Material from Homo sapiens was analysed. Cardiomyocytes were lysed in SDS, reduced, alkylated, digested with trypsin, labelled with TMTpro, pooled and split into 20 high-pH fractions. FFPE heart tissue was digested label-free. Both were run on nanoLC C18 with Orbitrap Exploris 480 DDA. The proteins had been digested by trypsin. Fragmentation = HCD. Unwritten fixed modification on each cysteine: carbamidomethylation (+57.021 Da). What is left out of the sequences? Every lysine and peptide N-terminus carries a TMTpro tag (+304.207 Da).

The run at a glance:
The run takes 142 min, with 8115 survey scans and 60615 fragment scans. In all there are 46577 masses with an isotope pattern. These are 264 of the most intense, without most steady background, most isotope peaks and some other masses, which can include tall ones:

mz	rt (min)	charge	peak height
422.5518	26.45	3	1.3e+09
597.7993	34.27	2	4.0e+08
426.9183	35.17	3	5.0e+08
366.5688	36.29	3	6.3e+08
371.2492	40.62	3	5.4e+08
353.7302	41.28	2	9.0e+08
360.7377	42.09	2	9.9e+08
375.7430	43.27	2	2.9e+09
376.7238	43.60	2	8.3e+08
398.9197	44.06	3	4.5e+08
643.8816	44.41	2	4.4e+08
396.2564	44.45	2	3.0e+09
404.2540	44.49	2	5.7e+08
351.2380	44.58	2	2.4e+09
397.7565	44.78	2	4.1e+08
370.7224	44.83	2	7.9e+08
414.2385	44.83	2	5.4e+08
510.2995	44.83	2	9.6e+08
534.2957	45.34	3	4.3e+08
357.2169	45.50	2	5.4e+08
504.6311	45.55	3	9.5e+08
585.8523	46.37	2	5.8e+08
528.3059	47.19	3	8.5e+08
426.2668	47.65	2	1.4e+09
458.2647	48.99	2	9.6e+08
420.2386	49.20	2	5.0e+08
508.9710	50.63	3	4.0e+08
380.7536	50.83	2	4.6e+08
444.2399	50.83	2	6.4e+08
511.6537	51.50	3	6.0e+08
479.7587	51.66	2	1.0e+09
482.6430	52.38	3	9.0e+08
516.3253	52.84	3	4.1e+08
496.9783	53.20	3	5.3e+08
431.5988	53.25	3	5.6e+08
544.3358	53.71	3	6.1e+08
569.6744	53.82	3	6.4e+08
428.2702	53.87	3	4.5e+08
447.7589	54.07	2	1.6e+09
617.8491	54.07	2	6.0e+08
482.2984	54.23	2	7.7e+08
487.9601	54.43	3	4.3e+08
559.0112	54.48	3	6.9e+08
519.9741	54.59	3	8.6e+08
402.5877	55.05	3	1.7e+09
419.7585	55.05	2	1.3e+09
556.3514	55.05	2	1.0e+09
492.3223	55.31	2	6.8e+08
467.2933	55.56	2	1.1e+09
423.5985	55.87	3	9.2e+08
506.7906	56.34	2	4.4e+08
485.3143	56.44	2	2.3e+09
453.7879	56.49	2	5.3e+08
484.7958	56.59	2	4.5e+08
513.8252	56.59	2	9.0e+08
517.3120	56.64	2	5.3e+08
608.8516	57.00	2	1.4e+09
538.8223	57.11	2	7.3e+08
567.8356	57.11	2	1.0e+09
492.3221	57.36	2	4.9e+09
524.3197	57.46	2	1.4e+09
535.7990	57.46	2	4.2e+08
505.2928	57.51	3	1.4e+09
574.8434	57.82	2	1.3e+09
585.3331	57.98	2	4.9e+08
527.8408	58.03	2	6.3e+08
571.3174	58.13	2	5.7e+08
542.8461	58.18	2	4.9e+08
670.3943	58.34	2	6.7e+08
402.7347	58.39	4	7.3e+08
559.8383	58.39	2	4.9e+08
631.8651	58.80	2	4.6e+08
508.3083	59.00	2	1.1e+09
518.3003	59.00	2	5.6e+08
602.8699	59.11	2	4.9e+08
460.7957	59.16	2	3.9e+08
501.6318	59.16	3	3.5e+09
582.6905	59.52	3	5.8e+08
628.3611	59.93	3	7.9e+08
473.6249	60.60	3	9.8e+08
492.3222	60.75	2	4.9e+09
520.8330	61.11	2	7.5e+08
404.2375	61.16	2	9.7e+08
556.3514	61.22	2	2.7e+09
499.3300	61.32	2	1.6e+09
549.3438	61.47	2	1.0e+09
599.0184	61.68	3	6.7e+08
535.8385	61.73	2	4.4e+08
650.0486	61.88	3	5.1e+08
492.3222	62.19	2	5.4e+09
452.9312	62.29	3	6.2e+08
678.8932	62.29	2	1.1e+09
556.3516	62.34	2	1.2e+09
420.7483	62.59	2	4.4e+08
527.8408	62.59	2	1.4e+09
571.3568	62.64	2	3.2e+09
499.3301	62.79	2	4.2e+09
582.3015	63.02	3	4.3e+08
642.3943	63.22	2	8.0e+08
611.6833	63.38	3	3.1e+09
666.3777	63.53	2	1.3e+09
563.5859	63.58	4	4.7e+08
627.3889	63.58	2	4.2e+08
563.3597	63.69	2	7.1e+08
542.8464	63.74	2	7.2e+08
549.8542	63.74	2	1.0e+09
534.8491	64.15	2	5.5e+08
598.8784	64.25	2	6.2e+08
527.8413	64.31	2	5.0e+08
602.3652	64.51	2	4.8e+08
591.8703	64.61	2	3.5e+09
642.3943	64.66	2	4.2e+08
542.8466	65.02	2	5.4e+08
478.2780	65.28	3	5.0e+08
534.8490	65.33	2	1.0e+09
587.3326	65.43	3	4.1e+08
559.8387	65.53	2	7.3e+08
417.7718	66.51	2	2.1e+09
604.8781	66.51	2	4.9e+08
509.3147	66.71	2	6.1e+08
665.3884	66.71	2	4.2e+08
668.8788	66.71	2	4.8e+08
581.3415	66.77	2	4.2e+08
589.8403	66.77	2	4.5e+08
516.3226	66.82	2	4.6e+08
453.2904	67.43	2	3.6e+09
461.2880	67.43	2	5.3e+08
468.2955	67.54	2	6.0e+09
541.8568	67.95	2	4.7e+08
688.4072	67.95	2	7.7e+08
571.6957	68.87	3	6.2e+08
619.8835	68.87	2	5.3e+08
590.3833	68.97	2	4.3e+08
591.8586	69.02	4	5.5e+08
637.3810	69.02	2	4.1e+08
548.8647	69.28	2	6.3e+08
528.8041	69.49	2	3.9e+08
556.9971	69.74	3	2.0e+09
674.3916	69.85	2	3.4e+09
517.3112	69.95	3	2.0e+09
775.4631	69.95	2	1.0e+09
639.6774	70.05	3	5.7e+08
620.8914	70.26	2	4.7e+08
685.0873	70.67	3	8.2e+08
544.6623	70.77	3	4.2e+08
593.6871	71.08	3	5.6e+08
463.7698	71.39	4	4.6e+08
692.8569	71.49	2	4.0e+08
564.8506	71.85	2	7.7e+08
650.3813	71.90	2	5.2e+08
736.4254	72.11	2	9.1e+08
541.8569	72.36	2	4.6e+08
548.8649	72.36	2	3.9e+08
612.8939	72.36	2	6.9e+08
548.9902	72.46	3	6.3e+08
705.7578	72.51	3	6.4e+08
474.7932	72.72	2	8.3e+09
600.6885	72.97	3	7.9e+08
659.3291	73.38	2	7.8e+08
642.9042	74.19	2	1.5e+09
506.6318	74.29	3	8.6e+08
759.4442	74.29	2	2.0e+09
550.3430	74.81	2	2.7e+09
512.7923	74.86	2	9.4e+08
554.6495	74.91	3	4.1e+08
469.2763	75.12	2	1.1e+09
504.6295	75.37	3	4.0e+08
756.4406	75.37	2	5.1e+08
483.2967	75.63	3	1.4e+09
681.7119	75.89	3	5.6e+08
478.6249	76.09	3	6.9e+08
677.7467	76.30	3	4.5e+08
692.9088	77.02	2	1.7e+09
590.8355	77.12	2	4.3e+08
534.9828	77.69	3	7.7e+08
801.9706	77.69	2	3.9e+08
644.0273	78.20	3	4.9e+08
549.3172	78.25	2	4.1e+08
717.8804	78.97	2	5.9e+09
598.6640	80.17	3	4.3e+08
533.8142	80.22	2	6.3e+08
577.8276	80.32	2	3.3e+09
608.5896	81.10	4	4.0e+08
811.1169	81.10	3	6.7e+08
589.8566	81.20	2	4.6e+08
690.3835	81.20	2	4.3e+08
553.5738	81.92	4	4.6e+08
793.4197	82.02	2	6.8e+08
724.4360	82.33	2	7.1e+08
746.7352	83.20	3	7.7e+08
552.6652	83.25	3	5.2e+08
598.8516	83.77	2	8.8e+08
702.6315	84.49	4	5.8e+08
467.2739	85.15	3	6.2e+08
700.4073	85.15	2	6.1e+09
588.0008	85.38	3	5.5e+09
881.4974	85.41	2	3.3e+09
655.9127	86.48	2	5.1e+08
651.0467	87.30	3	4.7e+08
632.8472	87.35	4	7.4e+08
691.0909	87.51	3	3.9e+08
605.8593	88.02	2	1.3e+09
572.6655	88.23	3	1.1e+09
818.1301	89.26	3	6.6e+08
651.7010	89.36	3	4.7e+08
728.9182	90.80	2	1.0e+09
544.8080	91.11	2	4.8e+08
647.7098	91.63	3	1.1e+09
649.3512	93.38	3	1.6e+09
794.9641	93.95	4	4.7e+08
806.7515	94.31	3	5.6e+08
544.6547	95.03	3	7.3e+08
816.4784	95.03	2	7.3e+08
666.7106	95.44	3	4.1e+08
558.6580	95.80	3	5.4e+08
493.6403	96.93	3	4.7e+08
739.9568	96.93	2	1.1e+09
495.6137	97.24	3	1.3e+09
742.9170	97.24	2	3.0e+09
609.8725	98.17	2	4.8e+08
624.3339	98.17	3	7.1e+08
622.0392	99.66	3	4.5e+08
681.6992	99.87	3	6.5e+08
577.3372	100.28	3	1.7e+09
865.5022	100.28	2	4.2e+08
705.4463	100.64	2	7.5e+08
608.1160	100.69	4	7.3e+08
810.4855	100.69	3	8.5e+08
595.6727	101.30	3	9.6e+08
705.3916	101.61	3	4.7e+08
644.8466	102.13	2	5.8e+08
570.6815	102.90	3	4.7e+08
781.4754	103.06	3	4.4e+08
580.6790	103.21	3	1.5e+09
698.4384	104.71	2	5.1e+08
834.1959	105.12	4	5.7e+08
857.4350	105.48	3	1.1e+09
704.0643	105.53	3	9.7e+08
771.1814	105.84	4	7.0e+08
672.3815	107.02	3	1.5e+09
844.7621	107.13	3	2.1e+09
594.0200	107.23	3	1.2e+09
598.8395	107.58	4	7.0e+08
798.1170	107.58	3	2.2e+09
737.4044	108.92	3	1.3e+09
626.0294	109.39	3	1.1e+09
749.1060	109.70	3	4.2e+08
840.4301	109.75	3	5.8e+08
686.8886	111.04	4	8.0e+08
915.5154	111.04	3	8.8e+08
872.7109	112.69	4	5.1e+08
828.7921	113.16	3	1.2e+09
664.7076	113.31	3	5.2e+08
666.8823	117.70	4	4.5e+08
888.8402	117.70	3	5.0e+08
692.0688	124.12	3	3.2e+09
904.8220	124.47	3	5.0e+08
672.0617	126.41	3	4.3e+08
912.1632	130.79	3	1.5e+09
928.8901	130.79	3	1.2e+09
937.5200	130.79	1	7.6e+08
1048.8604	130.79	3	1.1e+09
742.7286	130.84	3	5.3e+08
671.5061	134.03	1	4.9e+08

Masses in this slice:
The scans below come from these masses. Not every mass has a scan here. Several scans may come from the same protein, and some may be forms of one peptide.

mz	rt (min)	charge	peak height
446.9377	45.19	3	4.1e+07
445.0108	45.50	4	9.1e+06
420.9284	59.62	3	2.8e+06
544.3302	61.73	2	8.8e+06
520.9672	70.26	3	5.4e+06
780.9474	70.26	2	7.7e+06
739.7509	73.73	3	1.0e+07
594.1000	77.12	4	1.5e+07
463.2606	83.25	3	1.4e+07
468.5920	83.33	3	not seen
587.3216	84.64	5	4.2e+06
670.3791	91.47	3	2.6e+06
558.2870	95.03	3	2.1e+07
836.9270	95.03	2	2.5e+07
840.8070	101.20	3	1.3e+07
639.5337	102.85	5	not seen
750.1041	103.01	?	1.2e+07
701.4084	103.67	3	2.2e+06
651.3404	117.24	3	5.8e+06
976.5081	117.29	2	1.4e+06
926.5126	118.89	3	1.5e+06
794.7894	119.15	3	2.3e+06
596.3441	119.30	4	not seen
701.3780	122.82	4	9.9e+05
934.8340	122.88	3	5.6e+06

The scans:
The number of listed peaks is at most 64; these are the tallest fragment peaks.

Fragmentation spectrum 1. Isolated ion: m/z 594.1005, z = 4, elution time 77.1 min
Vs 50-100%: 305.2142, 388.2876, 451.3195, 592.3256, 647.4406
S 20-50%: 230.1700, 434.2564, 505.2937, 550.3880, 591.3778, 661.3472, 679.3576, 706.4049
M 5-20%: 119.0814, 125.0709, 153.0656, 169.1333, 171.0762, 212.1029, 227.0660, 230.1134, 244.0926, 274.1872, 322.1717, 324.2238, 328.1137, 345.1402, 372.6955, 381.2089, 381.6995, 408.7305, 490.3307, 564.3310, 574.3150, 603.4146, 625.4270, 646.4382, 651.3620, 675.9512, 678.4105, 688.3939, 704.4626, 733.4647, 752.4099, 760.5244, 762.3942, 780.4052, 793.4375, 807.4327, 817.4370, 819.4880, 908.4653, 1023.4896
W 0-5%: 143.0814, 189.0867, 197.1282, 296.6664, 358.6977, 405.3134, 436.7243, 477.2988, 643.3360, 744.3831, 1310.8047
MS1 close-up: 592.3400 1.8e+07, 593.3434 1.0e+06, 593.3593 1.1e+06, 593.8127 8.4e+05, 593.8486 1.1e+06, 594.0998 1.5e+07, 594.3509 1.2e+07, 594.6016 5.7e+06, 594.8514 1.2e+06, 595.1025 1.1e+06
Fragment matches: int. PV-28 169.1333, int. ST-18 171.0762, int. ST 189.0867, int. PV 197.1282, int. TQ-18 212.1029, int. TQ 230.1134, int. QD 244.0926, tag ion 305.2142, y3(2+) 324.2238, int. TQD 345.1402, b1 434.2564, y1 451.3195, a2 477.2988, int. GK 490.3307, b2 505.2937, y2 550.3880, a3 564.3310, b3-18 574.3150, int. TGK 591.3778, b3 592.3256, int. GKL 603.4146, y6(2+) 625.4270, y3 647.4406, a4 651.3620, b4-18 661.3472, y7(2+) 675.9512, b4 679.3576, int. TGKL 704.4626, int. DTGK 706.4049, y8(2+) 733.4647, a5 752.4099, y4 760.5244, b5-18 762.3942, b5 780.4052, b10(2+) 807.4327, b6 908.4653, b7 1023.4896
Candidate sequences:
* EASSTQDTGKLPVK, 99%
Protein: Tyrosine-protein kinase CSK (CSK, P41240)

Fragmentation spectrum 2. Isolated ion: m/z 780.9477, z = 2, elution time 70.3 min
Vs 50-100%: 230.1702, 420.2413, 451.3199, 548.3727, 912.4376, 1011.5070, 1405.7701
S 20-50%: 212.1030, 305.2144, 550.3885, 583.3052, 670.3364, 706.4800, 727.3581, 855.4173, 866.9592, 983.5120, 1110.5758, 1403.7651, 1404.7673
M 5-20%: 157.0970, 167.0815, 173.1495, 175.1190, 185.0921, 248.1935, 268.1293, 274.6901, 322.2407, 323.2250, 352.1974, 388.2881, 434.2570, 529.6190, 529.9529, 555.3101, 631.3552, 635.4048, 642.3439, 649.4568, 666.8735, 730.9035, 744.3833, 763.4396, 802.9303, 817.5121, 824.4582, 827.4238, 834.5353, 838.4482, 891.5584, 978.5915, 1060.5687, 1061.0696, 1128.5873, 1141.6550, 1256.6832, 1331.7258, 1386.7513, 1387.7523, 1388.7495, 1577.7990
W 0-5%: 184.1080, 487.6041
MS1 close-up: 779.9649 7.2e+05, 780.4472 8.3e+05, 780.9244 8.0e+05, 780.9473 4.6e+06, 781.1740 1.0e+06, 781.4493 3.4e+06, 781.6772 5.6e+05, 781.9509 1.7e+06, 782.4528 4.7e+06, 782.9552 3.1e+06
Fragment matches: int. GV 157.0970, tag ion 305.2144, b1 420.2413, y1 451.3199, y2 550.3885, a2 555.3101, b2 583.3052, a3 642.3439, y3 649.4568, b3 670.3364, y4 706.4800, b4 727.3581, y5-17 817.5121, a5 827.4238, y5 834.5353, b5 855.4173, y6 891.5584, b6 912.4376, y7 978.5915, a7 983.5120, b7 1011.5070, b8 1110.5758, y8 1141.6550
Candidate sequences:
* DYSGQGVVK, 99%
Protein: WD repeat-containing protein 1 (WDR1, O75083)

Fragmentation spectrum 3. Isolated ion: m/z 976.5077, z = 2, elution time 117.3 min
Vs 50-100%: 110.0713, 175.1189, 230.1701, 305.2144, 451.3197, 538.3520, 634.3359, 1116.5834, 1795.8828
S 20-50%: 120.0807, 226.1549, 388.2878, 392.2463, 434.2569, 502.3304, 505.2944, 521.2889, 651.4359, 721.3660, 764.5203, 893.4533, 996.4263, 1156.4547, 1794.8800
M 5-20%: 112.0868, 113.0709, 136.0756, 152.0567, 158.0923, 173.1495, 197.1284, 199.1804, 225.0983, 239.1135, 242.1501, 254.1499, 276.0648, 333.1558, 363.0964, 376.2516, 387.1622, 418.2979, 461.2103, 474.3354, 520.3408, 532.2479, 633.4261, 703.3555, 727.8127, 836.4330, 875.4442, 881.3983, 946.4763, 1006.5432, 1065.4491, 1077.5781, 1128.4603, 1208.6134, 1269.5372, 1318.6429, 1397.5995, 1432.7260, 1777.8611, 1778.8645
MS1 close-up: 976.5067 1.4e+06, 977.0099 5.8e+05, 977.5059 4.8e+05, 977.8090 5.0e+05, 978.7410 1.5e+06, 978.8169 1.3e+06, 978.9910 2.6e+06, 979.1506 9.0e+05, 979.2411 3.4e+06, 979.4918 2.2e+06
Fragment matches: imm R-17 112.0868, y1-17 158.0923, y1 175.1189, int. GIA 242.1501, tag ion 305.2144, y3-17 387.1622, b1 392.2463, y4 461.2103, b2 521.2889, y5 532.2479, b5 836.4330, y8 875.4442, b6 893.4533, y9 946.4763, b7 1006.5432, b8 1077.5781, y11 1116.5834, b9 1208.6134, y13 1318.6429
Candidate sequences:
* SELSDGIAMLVAGNDR, 99%
Protein: Tripartite motif-containing protein 54 (TRIM54, Q9BYV2)

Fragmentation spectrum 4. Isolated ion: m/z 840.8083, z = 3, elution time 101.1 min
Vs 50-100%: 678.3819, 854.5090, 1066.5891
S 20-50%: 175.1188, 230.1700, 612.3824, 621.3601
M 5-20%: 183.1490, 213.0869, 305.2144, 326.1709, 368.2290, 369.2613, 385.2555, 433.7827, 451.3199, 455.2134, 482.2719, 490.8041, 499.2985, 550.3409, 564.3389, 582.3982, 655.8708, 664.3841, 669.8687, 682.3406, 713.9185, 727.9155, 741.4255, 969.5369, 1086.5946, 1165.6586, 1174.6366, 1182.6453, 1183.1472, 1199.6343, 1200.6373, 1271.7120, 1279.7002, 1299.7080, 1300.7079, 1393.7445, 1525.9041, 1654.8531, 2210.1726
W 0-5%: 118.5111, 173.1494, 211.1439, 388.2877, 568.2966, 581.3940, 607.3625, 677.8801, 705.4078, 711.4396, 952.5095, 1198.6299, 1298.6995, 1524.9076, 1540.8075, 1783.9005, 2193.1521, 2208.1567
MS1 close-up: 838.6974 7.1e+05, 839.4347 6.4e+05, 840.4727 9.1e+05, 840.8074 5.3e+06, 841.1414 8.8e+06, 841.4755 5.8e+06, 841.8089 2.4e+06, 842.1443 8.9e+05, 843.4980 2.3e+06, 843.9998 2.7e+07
Fragment matches: y1 175.1188, int. PI-28 183.1490, int. PI 211.1439, int. PD 213.0869, tag ion 305.2144, int. PDL 326.1709, y3-17 368.2290, b1(2+) 369.2613, y3 385.2555, b2(2+) 433.7827, int. PDLE 455.2134, y4-17 482.2719, b3(2+) 490.8041, y4 499.2985, b4(2+) 564.3389, int. PDLEL 568.2966, y5 612.3824, b5(2+) 621.3601, b6-17(2+) 669.8687, b6(2+) 678.3819, int. PDLELN 682.3406, b7(2+) 727.9155, y6 741.4255, y7 854.5090, y8-17 952.5095, y8 969.5369, y9 1066.5891, y10 1165.6586, y11 1279.7002, y12 1393.7445, y13 1540.8075, y14 1654.8531, y15 1783.9005
Candidate sequences:
* KENFNNVPDLELNPIR, 99%
Protein: Calcineurin B homologous protein 3 (TESC, Q96BS2)

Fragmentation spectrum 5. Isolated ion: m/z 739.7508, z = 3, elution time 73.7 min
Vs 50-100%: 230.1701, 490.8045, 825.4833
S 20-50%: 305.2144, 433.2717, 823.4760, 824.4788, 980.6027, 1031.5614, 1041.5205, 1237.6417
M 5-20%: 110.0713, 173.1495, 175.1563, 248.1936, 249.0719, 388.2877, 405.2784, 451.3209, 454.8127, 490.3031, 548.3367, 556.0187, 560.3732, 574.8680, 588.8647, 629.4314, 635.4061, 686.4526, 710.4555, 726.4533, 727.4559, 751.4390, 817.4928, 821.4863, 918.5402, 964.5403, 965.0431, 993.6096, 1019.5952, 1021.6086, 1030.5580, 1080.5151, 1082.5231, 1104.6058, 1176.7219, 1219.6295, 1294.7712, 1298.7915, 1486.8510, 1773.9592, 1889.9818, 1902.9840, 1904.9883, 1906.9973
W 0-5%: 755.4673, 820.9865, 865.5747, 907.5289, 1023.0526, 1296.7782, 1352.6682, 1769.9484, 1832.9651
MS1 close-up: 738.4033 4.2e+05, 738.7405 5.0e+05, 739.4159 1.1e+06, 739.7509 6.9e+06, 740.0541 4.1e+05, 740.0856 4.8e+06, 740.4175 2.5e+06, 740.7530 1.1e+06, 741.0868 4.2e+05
Fragment matches: y2 249.0719, tag ion 305.2144, a1 405.2784, b1 433.2717, b3(2+) 490.8045, b5(2+) 588.8647, int. PVK 629.4314, int. PVKG 686.4526, int. PVKGM 817.4928, b2 865.5747, int. PVKGMT 918.5402, b3 980.6027, y7 1041.5205, b5 1176.7219, y9-18 1219.6295, y9 1237.6417, y10 1352.6682
Candidate sequences:
* QKDPVKGMTADD, 90%
Protein: Phosphatidylinositol transfer protein alpha isoform (PITPNA, Q00169)

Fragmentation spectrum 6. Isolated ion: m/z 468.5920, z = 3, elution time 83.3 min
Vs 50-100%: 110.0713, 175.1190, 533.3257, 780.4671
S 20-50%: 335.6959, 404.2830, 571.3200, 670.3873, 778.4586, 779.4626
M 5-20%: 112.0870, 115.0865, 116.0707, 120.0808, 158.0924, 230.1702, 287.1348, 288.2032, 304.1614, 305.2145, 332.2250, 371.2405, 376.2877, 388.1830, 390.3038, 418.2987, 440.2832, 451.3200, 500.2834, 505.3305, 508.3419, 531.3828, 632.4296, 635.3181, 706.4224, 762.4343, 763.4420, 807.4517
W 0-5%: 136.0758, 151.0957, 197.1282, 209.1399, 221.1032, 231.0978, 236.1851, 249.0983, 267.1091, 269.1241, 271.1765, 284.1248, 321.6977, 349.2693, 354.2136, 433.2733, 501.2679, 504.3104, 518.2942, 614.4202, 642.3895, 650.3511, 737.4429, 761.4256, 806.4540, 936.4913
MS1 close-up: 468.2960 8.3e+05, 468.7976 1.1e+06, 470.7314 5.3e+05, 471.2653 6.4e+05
Fragment matches: imm H 110.0713, imm R-17 112.0870, y1-17 158.0924, y1 175.1190, int. EH-18 249.0983, int. EH 267.1091, y2-17 271.1765, y2 288.2032, tag ion 305.2145, b3(2+) 335.6959, y3-64 371.2405, a1 376.2877, b1 404.2830, y4-64 500.2834, a2 505.3305, b2 533.3257, y5-64 571.3200, y5 635.3181, a3 642.3895, b3 670.3873, y7-64 807.4517, y8-64 936.4913
Candidate sequences:
* VEHVAEM(+15.99)LR, 99%
Protein: Tripartite motif-containing protein 54 (TRIM54, Q9BYV2)

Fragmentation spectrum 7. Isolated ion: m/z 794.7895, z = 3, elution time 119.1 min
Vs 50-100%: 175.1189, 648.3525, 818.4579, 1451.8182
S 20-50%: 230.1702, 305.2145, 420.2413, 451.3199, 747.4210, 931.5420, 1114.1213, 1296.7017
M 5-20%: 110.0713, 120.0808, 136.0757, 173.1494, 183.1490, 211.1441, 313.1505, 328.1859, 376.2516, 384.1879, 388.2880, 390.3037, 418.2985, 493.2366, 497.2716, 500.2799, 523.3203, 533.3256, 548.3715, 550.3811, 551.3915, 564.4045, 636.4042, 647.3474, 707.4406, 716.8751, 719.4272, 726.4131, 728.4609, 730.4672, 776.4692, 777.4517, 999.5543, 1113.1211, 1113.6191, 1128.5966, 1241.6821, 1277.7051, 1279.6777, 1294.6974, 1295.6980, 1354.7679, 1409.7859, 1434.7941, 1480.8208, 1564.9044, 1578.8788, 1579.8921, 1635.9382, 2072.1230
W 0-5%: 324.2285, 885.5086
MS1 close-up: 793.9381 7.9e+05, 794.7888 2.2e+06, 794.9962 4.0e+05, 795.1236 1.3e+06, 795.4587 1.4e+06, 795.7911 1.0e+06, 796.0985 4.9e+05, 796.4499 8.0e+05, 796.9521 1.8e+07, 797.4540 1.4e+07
Fragment matches: imm Y 136.0757, y1 175.1189, int. LP-28 183.1490, int. LP 211.1441, tag ion 305.2145, int. LPI 324.2285, int. LDV 328.1859, b1 420.2413, y5(2+) 500.2799, b2 533.3256, b3 648.3525, a4 719.4272, y9(2+) 726.4131, b4 747.4210, b5 818.4579, y4 885.5086, b6 931.5420, y5 999.5543, y6 1128.5966, y7 1241.6821, y8 1354.7679, y9-17 1434.7941, y9 1451.8182, b11-17 1480.8208, y10 1564.9044, y11 1635.9382
Candidate sequences:
* DLDVALPIIENYKDR, 99%
Protein: Deoxyribonuclease TATDN3 (TATDN3, Q17R31)

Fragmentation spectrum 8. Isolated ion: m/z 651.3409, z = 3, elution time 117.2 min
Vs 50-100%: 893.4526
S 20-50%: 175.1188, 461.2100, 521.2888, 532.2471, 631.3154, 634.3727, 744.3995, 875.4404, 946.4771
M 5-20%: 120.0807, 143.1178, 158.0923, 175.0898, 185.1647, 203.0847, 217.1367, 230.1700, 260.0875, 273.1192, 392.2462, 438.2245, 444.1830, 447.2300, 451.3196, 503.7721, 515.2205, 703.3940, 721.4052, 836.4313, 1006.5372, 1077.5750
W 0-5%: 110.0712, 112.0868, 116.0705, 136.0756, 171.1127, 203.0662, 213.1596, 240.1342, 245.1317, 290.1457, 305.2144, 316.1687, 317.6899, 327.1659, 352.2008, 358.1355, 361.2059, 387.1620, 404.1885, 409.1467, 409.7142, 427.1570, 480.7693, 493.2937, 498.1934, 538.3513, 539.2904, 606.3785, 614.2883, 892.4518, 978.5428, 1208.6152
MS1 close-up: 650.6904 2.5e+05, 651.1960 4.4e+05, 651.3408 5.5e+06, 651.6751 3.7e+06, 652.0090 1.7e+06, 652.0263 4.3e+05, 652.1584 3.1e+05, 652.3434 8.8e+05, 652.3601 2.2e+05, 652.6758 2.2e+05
Same neutral mass as scan 3, in a different charge state and at about the same time. Shared peaks include scan 3's b7, b8, b9, y1, y4, y5, y8 and y9.
Fragment matches: imm R-17 112.0868, int. GI-28 143.1178, y1-17 158.0923, int. GI 171.1127, int. AM-28 175.0898, y1 175.1188, int. LV-28 185.1647, int. SD 203.0662, int. AM 203.0847, int. LV 213.1596, int. ML-28 217.1367, int. ML 245.1317, int. SDG 260.0875, y2-17 273.1192, y2 290.1457, tag ion 305.2144, int. IAM 316.1687, int. AGND 358.1355, y3-17 387.1620, b1 392.2462, y3 404.1885, y8(2+) 438.2245, y4-17 444.1830, y4 461.2100, a2 493.2937, y5-17 515.2205, b2 521.2888, y5 532.2471, a3 606.3785, y6-17 614.2883, y6 631.3154, b3 634.3727, b4-18 703.3940, b4 721.4052, y7 744.3995, b5 836.4313, y8 875.4404, b6 893.4526, y9 946.4771, a7 978.5428, b7 1006.5372, b8 1077.5750, b9 1208.6152
Candidate sequences:
* SELSDGIAMLVAGNDR, 99%
Protein: Tripartite motif-containing protein 54 (TRIM54, Q9BYV2)

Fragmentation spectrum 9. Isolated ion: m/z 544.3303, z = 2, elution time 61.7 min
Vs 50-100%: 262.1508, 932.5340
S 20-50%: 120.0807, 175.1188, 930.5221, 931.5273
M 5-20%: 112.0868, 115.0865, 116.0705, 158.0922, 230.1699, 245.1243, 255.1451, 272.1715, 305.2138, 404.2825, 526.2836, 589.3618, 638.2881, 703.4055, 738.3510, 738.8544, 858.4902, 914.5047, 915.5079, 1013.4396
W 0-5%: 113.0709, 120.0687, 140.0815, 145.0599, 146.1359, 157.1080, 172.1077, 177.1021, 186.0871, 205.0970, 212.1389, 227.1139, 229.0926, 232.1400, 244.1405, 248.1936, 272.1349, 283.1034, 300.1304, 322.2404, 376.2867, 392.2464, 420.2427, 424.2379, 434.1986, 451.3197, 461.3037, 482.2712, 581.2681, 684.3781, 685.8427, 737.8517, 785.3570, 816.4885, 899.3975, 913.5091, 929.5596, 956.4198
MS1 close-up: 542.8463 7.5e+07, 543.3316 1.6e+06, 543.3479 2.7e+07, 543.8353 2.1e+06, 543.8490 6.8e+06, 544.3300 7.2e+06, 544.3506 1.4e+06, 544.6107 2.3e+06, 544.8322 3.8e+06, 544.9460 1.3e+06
Fragment matches: imm R-17 112.0868, y1-18 157.1080, y1-17 158.0922, y1 175.1188, y2-17 255.1451, y2 272.1715, tag ion 305.2138, a1 376.2867, b1 404.2825, b2 461.3037, y4-17 482.2712, b3 589.3618, y6 684.3781, b4 703.4055, b5 816.4885
Candidate sequences:
* VGQNLPR, 99%
Protein: Protein AAR2 homolog (AAR2, Q9Y312)

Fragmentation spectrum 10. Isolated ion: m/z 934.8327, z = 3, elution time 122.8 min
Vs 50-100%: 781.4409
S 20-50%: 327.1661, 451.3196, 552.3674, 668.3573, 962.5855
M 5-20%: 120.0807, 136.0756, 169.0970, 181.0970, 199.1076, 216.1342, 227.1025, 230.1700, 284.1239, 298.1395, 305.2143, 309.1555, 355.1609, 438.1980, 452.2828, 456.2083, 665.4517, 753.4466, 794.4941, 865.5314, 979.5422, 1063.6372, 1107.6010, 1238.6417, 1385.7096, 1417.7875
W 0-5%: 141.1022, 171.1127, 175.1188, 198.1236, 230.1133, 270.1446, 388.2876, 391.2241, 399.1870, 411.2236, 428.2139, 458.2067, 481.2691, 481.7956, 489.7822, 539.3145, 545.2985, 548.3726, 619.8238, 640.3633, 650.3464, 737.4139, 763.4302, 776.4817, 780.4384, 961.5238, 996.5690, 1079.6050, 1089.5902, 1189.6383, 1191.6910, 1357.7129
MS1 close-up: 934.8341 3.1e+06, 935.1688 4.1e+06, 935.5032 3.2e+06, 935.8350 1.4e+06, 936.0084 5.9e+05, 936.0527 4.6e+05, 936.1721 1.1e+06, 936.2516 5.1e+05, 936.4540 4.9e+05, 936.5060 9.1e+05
Fragment matches: imm F 120.0807, int. PA-28 141.1022, int. PA 169.0970, int. PT-28 171.1127, int. PT-18 181.0970, int. PT 199.1076, int. PE 227.1025, int. TQ 230.1133, int. ATP 270.1446, int. PEG 284.1239, int. PAE 298.1395, tag ion 305.2143, int. PTQ-18 309.1555, int. PTQ 327.1661, int. PEGA 355.1609, int. TPAE 399.1870, int. PAEI 411.2236, y1 451.3196, b1 452.2828, int. PEGAT 456.2083, int. PTQM 458.2067, y6(2+) 481.7956, b2 539.3145, y2 552.3674, a3 640.3633, b3-18 650.3464, y3 665.4517, b3 668.3573, a4 753.4466, b4-18 763.4302, y4-18 776.4817, b4 781.4409, y4 794.4941, y5 865.5314, b6-18 961.5238, y6 962.5855, b6 979.5422, y7 1063.6372, a7 1079.6050, b7-18 1089.5902, b7 1107.6010, y9 1191.6910, b8 1238.6417, a9 1357.7129, b9 1385.7096, y11 1417.7875
Candidate sequences:
* FSELPTQMFPEGATPAEITK, 99%
Protein: Protein AAR2 homolog (AAR2, Q9Y312)

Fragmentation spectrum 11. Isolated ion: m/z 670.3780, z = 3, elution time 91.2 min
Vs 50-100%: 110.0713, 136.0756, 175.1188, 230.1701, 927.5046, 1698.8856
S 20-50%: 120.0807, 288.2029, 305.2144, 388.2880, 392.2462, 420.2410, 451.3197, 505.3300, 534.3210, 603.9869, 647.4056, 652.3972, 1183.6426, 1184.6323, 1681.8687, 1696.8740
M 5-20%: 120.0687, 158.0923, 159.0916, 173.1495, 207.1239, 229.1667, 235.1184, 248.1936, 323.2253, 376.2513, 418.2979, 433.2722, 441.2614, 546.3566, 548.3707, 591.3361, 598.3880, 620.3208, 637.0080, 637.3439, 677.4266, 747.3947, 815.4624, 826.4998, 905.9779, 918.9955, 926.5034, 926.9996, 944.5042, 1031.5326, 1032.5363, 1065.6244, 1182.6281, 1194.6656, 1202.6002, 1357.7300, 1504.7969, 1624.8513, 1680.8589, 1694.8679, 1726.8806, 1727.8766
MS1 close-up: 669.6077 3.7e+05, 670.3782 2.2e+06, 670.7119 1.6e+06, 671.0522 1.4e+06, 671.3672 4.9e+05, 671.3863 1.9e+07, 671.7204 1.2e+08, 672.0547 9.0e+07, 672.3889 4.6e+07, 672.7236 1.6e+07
Fragment matches: imm F 120.0807, imm Y 136.0756, y1-17 158.0923, y1 175.1188, tag ion 305.2144, b1 392.2462, b2 505.3300, b3 652.3972, y3-17 677.4266, b4 815.4624, b5 944.5042, y6 1065.6244, y7 1194.6656, b7 1202.6002, y8 1357.7300, y9 1504.7969
Candidate sequences:
* SIFYEEELSKR, 99%
Protein: Serine/threonine-protein kinase MRCK alpha (CDC42BPA, Q5VT25)

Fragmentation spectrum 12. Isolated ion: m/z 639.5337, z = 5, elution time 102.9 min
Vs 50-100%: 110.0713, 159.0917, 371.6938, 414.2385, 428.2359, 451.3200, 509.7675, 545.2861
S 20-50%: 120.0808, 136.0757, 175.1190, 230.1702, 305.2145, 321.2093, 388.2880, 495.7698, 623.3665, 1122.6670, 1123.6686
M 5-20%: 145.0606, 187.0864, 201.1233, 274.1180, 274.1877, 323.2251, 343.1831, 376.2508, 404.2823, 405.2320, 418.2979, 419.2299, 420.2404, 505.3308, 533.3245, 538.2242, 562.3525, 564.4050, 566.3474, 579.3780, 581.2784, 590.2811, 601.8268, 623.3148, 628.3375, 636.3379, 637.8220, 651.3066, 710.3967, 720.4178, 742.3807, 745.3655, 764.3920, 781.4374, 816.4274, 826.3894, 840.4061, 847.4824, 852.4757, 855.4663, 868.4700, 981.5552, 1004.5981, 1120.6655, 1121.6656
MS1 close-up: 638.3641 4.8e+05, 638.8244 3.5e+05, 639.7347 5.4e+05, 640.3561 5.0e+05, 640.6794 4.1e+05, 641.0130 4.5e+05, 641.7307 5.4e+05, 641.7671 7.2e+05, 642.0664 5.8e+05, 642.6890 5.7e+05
Fragment matches: imm H 110.0713, imm Y 136.0757, int. SG 145.0606, imm W 159.0917, int. IS 201.1233, int. SW 274.1180, tag ion 305.2145, b4(2+) 343.1831, b5(2+) 371.6938, b1 376.2508, b6-18(2+) 419.2299, b6(2+) 428.2359, y1 451.3200, b7(2+) 509.7675, int. PDSTH 538.2242, b8(2+) 545.2861, y2 566.3474, b9(2+) 601.8268, y3 623.3665, b3 628.3375, b10-18(2+) 636.3379, int. PDSTHL 651.3066, y4 710.3967, b5 742.3807, y5 781.4374, y13(2+) 816.4274, b6 855.4663, y6 868.4700, y7 981.5552
Candidate sequences:
* AHDGGIYAISWSPDSTHLLSASGDK, 99%
Protein: WD repeat-containing protein 1 (WDR1, O75083)

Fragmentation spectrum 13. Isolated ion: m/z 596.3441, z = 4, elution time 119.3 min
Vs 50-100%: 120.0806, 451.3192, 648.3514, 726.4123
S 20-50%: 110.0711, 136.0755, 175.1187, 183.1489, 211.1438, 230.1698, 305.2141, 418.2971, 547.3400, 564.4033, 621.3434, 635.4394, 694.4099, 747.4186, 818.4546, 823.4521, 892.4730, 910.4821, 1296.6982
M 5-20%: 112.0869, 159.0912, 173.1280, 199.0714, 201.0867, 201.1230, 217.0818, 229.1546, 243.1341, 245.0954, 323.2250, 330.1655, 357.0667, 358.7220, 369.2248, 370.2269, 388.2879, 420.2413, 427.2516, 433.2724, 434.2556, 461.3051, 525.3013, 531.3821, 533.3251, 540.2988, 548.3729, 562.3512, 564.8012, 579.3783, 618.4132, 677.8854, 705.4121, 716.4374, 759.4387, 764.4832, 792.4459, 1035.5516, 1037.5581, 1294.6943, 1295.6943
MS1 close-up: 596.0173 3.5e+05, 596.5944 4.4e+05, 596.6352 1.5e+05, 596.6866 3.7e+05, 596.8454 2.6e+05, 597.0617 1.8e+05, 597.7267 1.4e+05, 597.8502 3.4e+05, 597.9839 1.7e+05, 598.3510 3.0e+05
Same neutral mass as scan 7, at another charge and at about the same time. Recurring here: scan 7's b1, b2, b3, b4, b5, y1 and y9(2+).
Fragment matches: imm R-17 112.0869, imm Y 136.0755, y1 175.1187, tag ion 305.2141, b1 420.2413, y4-18(2+) 434.2556, b2 533.3251, y6(2+) 564.8012, y7(2+) 621.3434, b3 648.3514, y8(2+) 677.8854, y9(2+) 726.4123, b4 747.4186, b5 818.4546
Candidate sequences:
* DLDVALPIIENYKDR, 99%
Protein: Deoxyribonuclease TATDN3 (TATDN3, Q17R31)
Apparently also in the isolation window: LEFESLEALK, charge 3, m/z 596.35; its peaks: y1 451.3192, b2 547.3400, y2 564.4033, y3 635.4394, b3 694.4099, y4 764.4832, b4 823.4521, b5 910.4821

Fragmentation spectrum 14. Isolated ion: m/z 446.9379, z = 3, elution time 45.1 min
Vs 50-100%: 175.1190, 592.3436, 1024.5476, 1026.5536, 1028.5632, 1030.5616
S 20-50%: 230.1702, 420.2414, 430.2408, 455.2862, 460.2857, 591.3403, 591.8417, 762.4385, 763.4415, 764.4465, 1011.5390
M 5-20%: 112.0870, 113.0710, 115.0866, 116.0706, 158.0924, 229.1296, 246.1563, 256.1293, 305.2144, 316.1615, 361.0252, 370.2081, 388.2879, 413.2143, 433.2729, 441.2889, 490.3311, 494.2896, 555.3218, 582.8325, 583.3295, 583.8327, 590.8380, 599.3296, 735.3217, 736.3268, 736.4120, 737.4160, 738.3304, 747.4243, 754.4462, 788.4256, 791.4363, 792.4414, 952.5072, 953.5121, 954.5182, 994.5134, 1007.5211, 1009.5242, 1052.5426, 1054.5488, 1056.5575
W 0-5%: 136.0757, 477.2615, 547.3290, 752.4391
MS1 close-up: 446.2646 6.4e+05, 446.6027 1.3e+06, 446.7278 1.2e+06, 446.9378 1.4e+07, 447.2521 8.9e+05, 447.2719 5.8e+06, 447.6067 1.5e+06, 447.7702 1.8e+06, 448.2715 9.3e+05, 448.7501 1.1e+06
Fragment matches: imm R-17 112.0870, y1-17 158.0924, y1 175.1190, y2-17 229.1296, y2 246.1563, int. PSA 256.1293, tag ion 305.2144, y3-17 316.1615, y4-17 413.2143, b1 420.2414, y4 430.2408, b3(2+) 455.2862, y6(2+) 460.2857, b2 477.2615, b5(2+) 547.3290
Candidate sequences:
* DGKPSAR, 75%
Protein: Pyridoxine-5'-phosphate oxidase (PNPO, Q9NVS9), if the peptide is right

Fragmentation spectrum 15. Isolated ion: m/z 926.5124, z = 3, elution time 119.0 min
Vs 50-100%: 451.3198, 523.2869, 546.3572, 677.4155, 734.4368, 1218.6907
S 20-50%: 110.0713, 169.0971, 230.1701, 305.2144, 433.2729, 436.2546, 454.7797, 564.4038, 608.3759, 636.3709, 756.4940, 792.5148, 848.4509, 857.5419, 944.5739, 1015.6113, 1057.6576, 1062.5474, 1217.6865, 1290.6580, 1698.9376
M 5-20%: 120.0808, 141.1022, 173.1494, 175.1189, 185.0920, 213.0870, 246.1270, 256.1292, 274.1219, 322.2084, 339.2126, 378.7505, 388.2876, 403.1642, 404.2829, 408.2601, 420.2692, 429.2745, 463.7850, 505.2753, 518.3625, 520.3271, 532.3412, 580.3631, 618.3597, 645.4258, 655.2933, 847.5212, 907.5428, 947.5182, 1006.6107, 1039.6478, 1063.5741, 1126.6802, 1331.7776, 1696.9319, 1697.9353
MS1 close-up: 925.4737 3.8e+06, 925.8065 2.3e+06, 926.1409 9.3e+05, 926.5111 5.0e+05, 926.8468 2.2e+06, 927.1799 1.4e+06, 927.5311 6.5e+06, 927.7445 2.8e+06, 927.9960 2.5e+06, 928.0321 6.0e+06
Fragment matches: int. SPA 256.1292, tag ion 305.2144, y3(2+) 339.2126, int. CLE 403.1642, b1 433.2729, int. PALGP 436.2546, y1 451.3198, a2 518.3625, b2 546.3572, y2 580.3631, y3 677.4155, y4 734.4368, b4 756.4940, y5 847.5212, b5 857.5419, b6 944.5739, y7 1015.6113, b7-18 1039.6478, b7 1057.6576, b8 1217.6865
Candidate sequences:
* QLPLTSICLETDSPALGPEK, 99%
Protein: Deoxyribonuclease TATDN3 (TATDN3, Q17R31)

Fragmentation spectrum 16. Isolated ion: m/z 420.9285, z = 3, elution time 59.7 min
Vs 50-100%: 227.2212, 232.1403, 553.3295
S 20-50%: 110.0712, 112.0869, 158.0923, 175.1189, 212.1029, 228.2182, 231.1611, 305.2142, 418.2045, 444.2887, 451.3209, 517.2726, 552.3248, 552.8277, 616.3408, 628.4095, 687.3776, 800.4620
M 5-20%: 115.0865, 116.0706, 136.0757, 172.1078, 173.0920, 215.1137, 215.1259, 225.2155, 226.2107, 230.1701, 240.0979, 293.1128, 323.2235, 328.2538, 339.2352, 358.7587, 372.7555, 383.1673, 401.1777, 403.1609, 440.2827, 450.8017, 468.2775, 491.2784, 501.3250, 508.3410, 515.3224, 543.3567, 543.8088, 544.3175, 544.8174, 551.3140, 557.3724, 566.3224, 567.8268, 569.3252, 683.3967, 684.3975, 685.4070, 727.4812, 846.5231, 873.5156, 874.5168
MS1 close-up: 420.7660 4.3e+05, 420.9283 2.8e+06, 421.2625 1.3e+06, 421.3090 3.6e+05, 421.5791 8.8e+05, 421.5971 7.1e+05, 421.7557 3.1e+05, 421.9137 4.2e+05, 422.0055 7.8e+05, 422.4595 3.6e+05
Fragment matches: imm R-17 112.0869, y1-17 158.0923, y1 175.1189, y2-17 215.1137, b1(2+) 231.1611, y2 232.1403, tag ion 305.2142, b3(2+) 323.2235, b4(2+) 372.7555, y4-17 401.1777, y4 418.2045, b6(2+) 450.8017, b7(2+) 515.3224, y5 517.2726, b2-17 557.3724, y6 616.3408, b3-17 628.4095, y7 687.3776, b4-17 727.4812, y8 800.4620
Candidate sequences:
* RIAVVGEGR, 99%
Protein: WD repeat-containing protein 1 (WDR1, O75083)

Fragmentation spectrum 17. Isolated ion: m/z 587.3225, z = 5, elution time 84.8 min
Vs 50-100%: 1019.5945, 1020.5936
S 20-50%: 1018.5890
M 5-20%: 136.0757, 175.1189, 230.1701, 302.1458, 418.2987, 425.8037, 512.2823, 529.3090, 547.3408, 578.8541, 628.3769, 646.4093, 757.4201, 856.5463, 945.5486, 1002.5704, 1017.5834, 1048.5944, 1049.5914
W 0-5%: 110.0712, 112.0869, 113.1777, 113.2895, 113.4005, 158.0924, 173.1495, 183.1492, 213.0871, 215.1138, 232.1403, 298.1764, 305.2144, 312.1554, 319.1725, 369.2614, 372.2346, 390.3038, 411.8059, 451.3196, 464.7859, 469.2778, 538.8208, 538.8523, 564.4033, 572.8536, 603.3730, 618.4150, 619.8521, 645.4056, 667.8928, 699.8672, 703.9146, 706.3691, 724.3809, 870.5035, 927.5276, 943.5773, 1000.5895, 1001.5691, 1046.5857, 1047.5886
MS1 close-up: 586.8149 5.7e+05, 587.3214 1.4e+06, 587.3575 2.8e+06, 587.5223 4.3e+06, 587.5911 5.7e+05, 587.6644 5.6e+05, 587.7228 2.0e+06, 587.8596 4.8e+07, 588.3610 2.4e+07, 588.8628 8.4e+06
Fragment matches: imm H 110.0712, imm R-17 112.0869, imm Y 136.0757, tag ion 305.2144, b1(2+) 369.2614, b2(2+) 425.8037, y1 451.3196, y5(2+) 464.7859, b4(2+) 538.8523, b5(2+) 603.3730, y7(2+) 619.8521, b6(2+) 667.8928, y8(2+) 699.8672
Candidate sequences:
* KLPEEEAECYFHSRPK, 90%
Protein: Pyridoxine-5'-phosphate oxidase (PNPO, Q9NVS9)

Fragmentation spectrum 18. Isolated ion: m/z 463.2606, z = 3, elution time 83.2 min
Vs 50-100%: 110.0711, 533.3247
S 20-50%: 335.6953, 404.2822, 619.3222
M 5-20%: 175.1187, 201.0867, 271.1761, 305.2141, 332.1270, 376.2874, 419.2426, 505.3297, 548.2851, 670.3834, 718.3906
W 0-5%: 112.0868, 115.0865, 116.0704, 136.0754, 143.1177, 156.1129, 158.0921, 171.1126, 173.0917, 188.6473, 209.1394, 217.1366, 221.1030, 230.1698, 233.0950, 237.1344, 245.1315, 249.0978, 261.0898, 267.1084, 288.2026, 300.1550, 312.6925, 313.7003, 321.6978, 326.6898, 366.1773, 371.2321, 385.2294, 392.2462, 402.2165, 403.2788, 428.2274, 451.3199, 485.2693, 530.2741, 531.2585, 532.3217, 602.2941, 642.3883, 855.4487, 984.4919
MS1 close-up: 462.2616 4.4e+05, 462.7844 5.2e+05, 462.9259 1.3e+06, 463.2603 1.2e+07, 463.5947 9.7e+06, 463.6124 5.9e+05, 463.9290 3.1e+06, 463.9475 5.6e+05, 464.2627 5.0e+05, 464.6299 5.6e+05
Compared with scan 6, the neutral mass is about 15.99 Da lighter. Recurring here: that scan's b1, b2, b3, b3(2+), y1 and y2. Shifted by that mass: scan 6's y5 to 619.3222.
Fragment matches: imm H 110.0711, imm R-17 112.0868, int. VA-28 143.1177, y1-17 158.0921, int. VA 171.1126, int. AE-28 173.0917, y1 175.1187, int. AE 201.0867, int. HV-28 209.1394, int. ML-28 217.1366, int. EM-28 233.0950, int. HV 237.1344, int. ML 245.1315, int. EH-18 249.0978, int. EM 261.0898, int. EH 267.1084, y2-17 271.1761, y2 288.2026, int. VAE 300.1550, tag ion 305.2141, b3-18(2+) 326.6898, int. AEM 332.1270, b3(2+) 335.6953, int. EHV 366.1773, a1 376.2874, b4(2+) 385.2294, y3-17 402.2165, b1 404.2822, y3 419.2426, y7(2+) 428.2274, b6(2+) 485.2693, a2 505.3297, y4-18 530.2741, y4-17 531.2585, b2 533.3247, y4 548.2851, y5-17 602.2941, y5 619.3222, a3 642.3883, b3 670.3834, y6 718.3906, y7 855.4487, y8 984.4919
Candidate sequences:
* VEHVAEMLR, 99%
Protein: Tripartite motif-containing protein 54 (TRIM54, Q9BYV2)

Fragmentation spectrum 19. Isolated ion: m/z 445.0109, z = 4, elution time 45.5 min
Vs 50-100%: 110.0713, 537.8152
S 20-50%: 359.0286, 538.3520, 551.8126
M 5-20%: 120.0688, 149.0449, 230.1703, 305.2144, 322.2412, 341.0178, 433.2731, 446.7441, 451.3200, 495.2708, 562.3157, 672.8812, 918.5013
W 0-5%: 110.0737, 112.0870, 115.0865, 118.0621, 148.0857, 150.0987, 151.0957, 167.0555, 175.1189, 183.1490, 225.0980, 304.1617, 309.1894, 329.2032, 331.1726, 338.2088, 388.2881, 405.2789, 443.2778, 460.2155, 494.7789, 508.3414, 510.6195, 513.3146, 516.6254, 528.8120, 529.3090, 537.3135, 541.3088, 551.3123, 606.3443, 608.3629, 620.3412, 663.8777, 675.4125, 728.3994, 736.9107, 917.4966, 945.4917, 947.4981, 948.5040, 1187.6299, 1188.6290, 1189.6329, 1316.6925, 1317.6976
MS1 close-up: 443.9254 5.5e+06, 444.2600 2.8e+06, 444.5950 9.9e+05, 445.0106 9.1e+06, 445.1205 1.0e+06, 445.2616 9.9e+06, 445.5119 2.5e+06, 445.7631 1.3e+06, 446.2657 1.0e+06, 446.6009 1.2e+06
Fragment matches: imm H 110.0713, imm R-17 112.0870, int. HS 225.0980, tag ion 305.2144, y3-18(2+) 329.2032, int. SSR 331.1726, y3(2+) 338.2088, a1 405.2789, b1 433.2731, y5(2+) 443.2778, b5(2+) 446.7441, y1 451.3200, int. ESSR 460.2155, b6(2+) 495.2708, y2 538.3520, b7(2+) 551.8126, b2 562.3157, y8(2+) 608.3629, b8(2+) 620.3412, y9-18(2+) 663.8777, y9(2+) 672.8812, y3 675.4125
Candidate sequences:
* QESSRPLHSK, 99%
Protein: Tripartite motif-containing protein 54 (TRIM54, Q9BYV2)

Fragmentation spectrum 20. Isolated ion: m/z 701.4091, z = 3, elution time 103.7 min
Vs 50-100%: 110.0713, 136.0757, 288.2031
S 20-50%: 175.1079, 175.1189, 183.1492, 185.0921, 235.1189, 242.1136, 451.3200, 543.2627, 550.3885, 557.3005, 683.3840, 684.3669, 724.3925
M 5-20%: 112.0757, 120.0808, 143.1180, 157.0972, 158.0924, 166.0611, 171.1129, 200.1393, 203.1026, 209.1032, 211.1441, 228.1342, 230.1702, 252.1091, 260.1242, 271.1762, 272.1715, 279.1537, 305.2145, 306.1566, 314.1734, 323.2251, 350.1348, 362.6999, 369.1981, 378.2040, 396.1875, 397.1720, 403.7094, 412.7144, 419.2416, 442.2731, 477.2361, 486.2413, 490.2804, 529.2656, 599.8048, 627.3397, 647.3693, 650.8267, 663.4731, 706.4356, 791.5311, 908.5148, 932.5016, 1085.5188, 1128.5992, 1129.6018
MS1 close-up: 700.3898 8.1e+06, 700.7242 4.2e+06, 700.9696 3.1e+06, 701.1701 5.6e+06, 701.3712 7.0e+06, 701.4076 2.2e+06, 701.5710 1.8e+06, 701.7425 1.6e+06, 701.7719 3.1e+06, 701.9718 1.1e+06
Fragment matches: imm H 110.0713, b2(2+) 279.1537, tag ion 305.2145, b4-18(2+) 369.1981, b4(2+) 378.2040, b5-18(2+) 412.7144, b1 442.2731, y1 451.3200, b6-18(2+) 477.2361, b6(2+) 486.2413, b7(2+) 543.2627, y2 550.3885, b2 557.3005, b8(2+) 599.8048, y3 663.4731, y4 791.5311, b7 1085.5188
Candidate sequences:
* HDPTSENILQLVK, 99%
Protein: Serine/threonine-protein kinase D1 (PRKD1, Q15139)

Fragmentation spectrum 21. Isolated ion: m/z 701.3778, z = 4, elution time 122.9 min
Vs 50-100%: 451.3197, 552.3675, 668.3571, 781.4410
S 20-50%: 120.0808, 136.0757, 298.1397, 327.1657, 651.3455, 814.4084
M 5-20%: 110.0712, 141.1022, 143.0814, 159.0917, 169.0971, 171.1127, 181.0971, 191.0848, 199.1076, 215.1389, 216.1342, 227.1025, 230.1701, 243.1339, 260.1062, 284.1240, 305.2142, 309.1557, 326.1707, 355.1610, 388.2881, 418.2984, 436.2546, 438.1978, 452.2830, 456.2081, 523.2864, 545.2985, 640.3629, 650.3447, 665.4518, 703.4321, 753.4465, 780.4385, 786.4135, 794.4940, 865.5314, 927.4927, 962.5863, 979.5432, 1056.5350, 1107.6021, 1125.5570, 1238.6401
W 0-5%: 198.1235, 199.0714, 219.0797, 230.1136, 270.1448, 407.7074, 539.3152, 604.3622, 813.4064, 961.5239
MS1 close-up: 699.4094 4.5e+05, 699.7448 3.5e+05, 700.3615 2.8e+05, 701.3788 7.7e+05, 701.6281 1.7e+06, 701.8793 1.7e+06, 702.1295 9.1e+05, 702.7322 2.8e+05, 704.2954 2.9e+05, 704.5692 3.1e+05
The same neutral mass as scan 10, at another charge and at about the same time. The peaks in common include scan 10's b7, b8, y1, y2, y3, y4, y5 and y6.
Fragment matches: imm F 120.0808, int. PA-28 141.1022, int. PA 169.0971, int. PT-28 171.1127, int. PT-18 181.0971, int. PT 199.1076, int. IT 215.1389, int. PE 227.1025, int. TQ 230.1136, int. EL 243.1339, int. QM 260.1062, int. ATP 270.1448, int. PEG 284.1240, int. PAE 298.1397, tag ion 305.2142, int. PTQ-18 309.1557, int. PTQ 327.1657, int. PEGA 355.1610, y1 451.3197, b1 452.2830, int. PEGAT 456.2081, b2 539.3152, y2 552.3675, a3 640.3629, b3-18 650.3447, y3 665.4518, b3 668.3571, a4 753.4465, b4 781.4410, y4 794.4940, y5 865.5314, b6-18 961.5239, y6 962.5863, b6 979.5432, b7 1107.6021, b8 1238.6401
Candidate sequences:
* FSELPTQMFPEGATPAEITK, 99%
Protein: Protein AAR2 homolog (AAR2, Q9Y312)

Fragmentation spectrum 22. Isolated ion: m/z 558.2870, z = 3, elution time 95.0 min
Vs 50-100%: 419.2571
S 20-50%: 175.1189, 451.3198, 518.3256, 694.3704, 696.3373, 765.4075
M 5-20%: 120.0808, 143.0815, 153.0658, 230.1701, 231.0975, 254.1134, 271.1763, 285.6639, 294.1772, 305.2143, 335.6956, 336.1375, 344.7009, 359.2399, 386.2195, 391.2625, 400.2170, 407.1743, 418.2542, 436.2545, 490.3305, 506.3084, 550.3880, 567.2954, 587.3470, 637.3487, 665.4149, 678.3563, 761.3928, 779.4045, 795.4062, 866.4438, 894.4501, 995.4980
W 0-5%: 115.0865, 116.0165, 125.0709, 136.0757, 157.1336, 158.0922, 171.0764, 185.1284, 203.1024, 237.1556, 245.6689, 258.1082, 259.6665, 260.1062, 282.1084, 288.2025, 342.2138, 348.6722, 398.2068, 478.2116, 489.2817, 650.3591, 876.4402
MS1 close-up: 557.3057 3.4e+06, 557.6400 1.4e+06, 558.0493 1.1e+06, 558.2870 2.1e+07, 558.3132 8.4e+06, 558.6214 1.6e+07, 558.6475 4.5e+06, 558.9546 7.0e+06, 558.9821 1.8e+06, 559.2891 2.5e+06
Fragment matches: imm F 120.0808, int. AI-28 157.1336, y1-17 158.0922, y1 175.1189, int. AI 185.1284, int. TE-28 203.1024, int. TE 231.0975, int. EAG 258.1082, int. VC 260.1062, y2-17 271.1763, y2 288.2025, tag ion 305.2143, int. GMF 336.1375, y3-17 342.2138, y3 359.2399, a1 391.2625, int. AGMF 407.1743, b1 419.2571, y4-17 489.2817, a2 490.3305, y4 506.3084, b2 518.3256, y5 637.3487, a3 650.3591, b3 678.3563, y6 694.3704, b4-18 761.3928, y7 765.4075, b4 779.4045, y8-18 876.4402, y8 894.4501, y9 995.4980
Candidate sequences:
* NVCTEAGMFAIR, 99%
Protein: 26S proteasome regulatory subunit 10B (PSMC6, P62333)
Apparently also in the isolation window: MMEVAAADVK, charge 3, m/z 558.31; its peaks: y1 451.3198, y2 550.3880, b2 567.2954, y3 665.4149, b3 696.3373, b4 795.4062, b5 866.4438

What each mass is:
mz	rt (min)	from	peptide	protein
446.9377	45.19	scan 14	DGKPSAR (uncertain)	PNPO, if the peptide is right
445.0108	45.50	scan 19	QESSRPLHSK	TRIM54
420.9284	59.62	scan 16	RIAVVGEGR	WDR1
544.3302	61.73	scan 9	VGQNLPR	AAR2
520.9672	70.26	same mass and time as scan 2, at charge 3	DYSGQGVVK	WDR1
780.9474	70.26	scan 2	DYSGQGVVK	WDR1
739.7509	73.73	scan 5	QKDPVKGMTADD	PITPNA
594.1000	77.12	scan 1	EASSTQDTGKLPVK	CSK
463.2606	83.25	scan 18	VEHVAEMLR	TRIM54
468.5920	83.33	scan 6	VEHVAEM(+15.99)LR	TRIM54
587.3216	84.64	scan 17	KLPEEEAECYFHSRPK	PNPO
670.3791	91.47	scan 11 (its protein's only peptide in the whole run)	SIFYEEELSKR	CDC42BPA (rests on one peptide)
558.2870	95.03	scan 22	NVCTEAGMFAIR	PSMC6
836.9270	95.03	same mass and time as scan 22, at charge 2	NVCTEAGMFAIR	PSMC6
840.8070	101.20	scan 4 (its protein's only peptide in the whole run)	KENFNNVPDLELNPIR	TESC (rests on one peptide)
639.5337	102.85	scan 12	AHDGGIYAISWSPDSTHLLSASGDK	WDR1
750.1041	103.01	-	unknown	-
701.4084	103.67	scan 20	HDPTSENILQLVK	PRKD1
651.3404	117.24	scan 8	SELSDGIAMLVAGNDR	TRIM54
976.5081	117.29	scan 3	SELSDGIAMLVAGNDR	TRIM54
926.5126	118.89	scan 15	QLPLTSICLETDSPALGPEK	TATDN3
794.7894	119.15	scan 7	DLDVALPIIENYKDR	TATDN3
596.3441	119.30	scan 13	DLDVALPIIENYKDR	TATDN3
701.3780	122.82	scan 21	FSELPTQMFPEGATPAEITK	AAR2
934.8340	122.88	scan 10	FSELPTQMFPEGATPAEITK	AAR2

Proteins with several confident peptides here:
- Scans 2, 12 and 16: 3 peptides of WD repeat-containing protein 1 (WDR1, O75083). These scans cover residues 116-124, 232-256 and 397-405 of its 606 residues.
- Scans 3, 6, 8, 18 and 19: 3 peptides of Tripartite motif-containing protein 54 (TRIM54, Q9BYV2). These scans cover residues 110-119, 172-187 and 316-324 of its 358 residues.
- Scans 7, 13 and 15: 2 peptides of Deoxyribonuclease TATDN3 (TATDN3, Q17R31). These scans cover residues 87-101 and 207-226 of its 274 residues.
- Scans 9, 10 and 21: 2 peptides of Protein AAR2 homolog (AAR2, Q9Y312). These scans cover residues 174-180 and 208-227 of its 384 residues.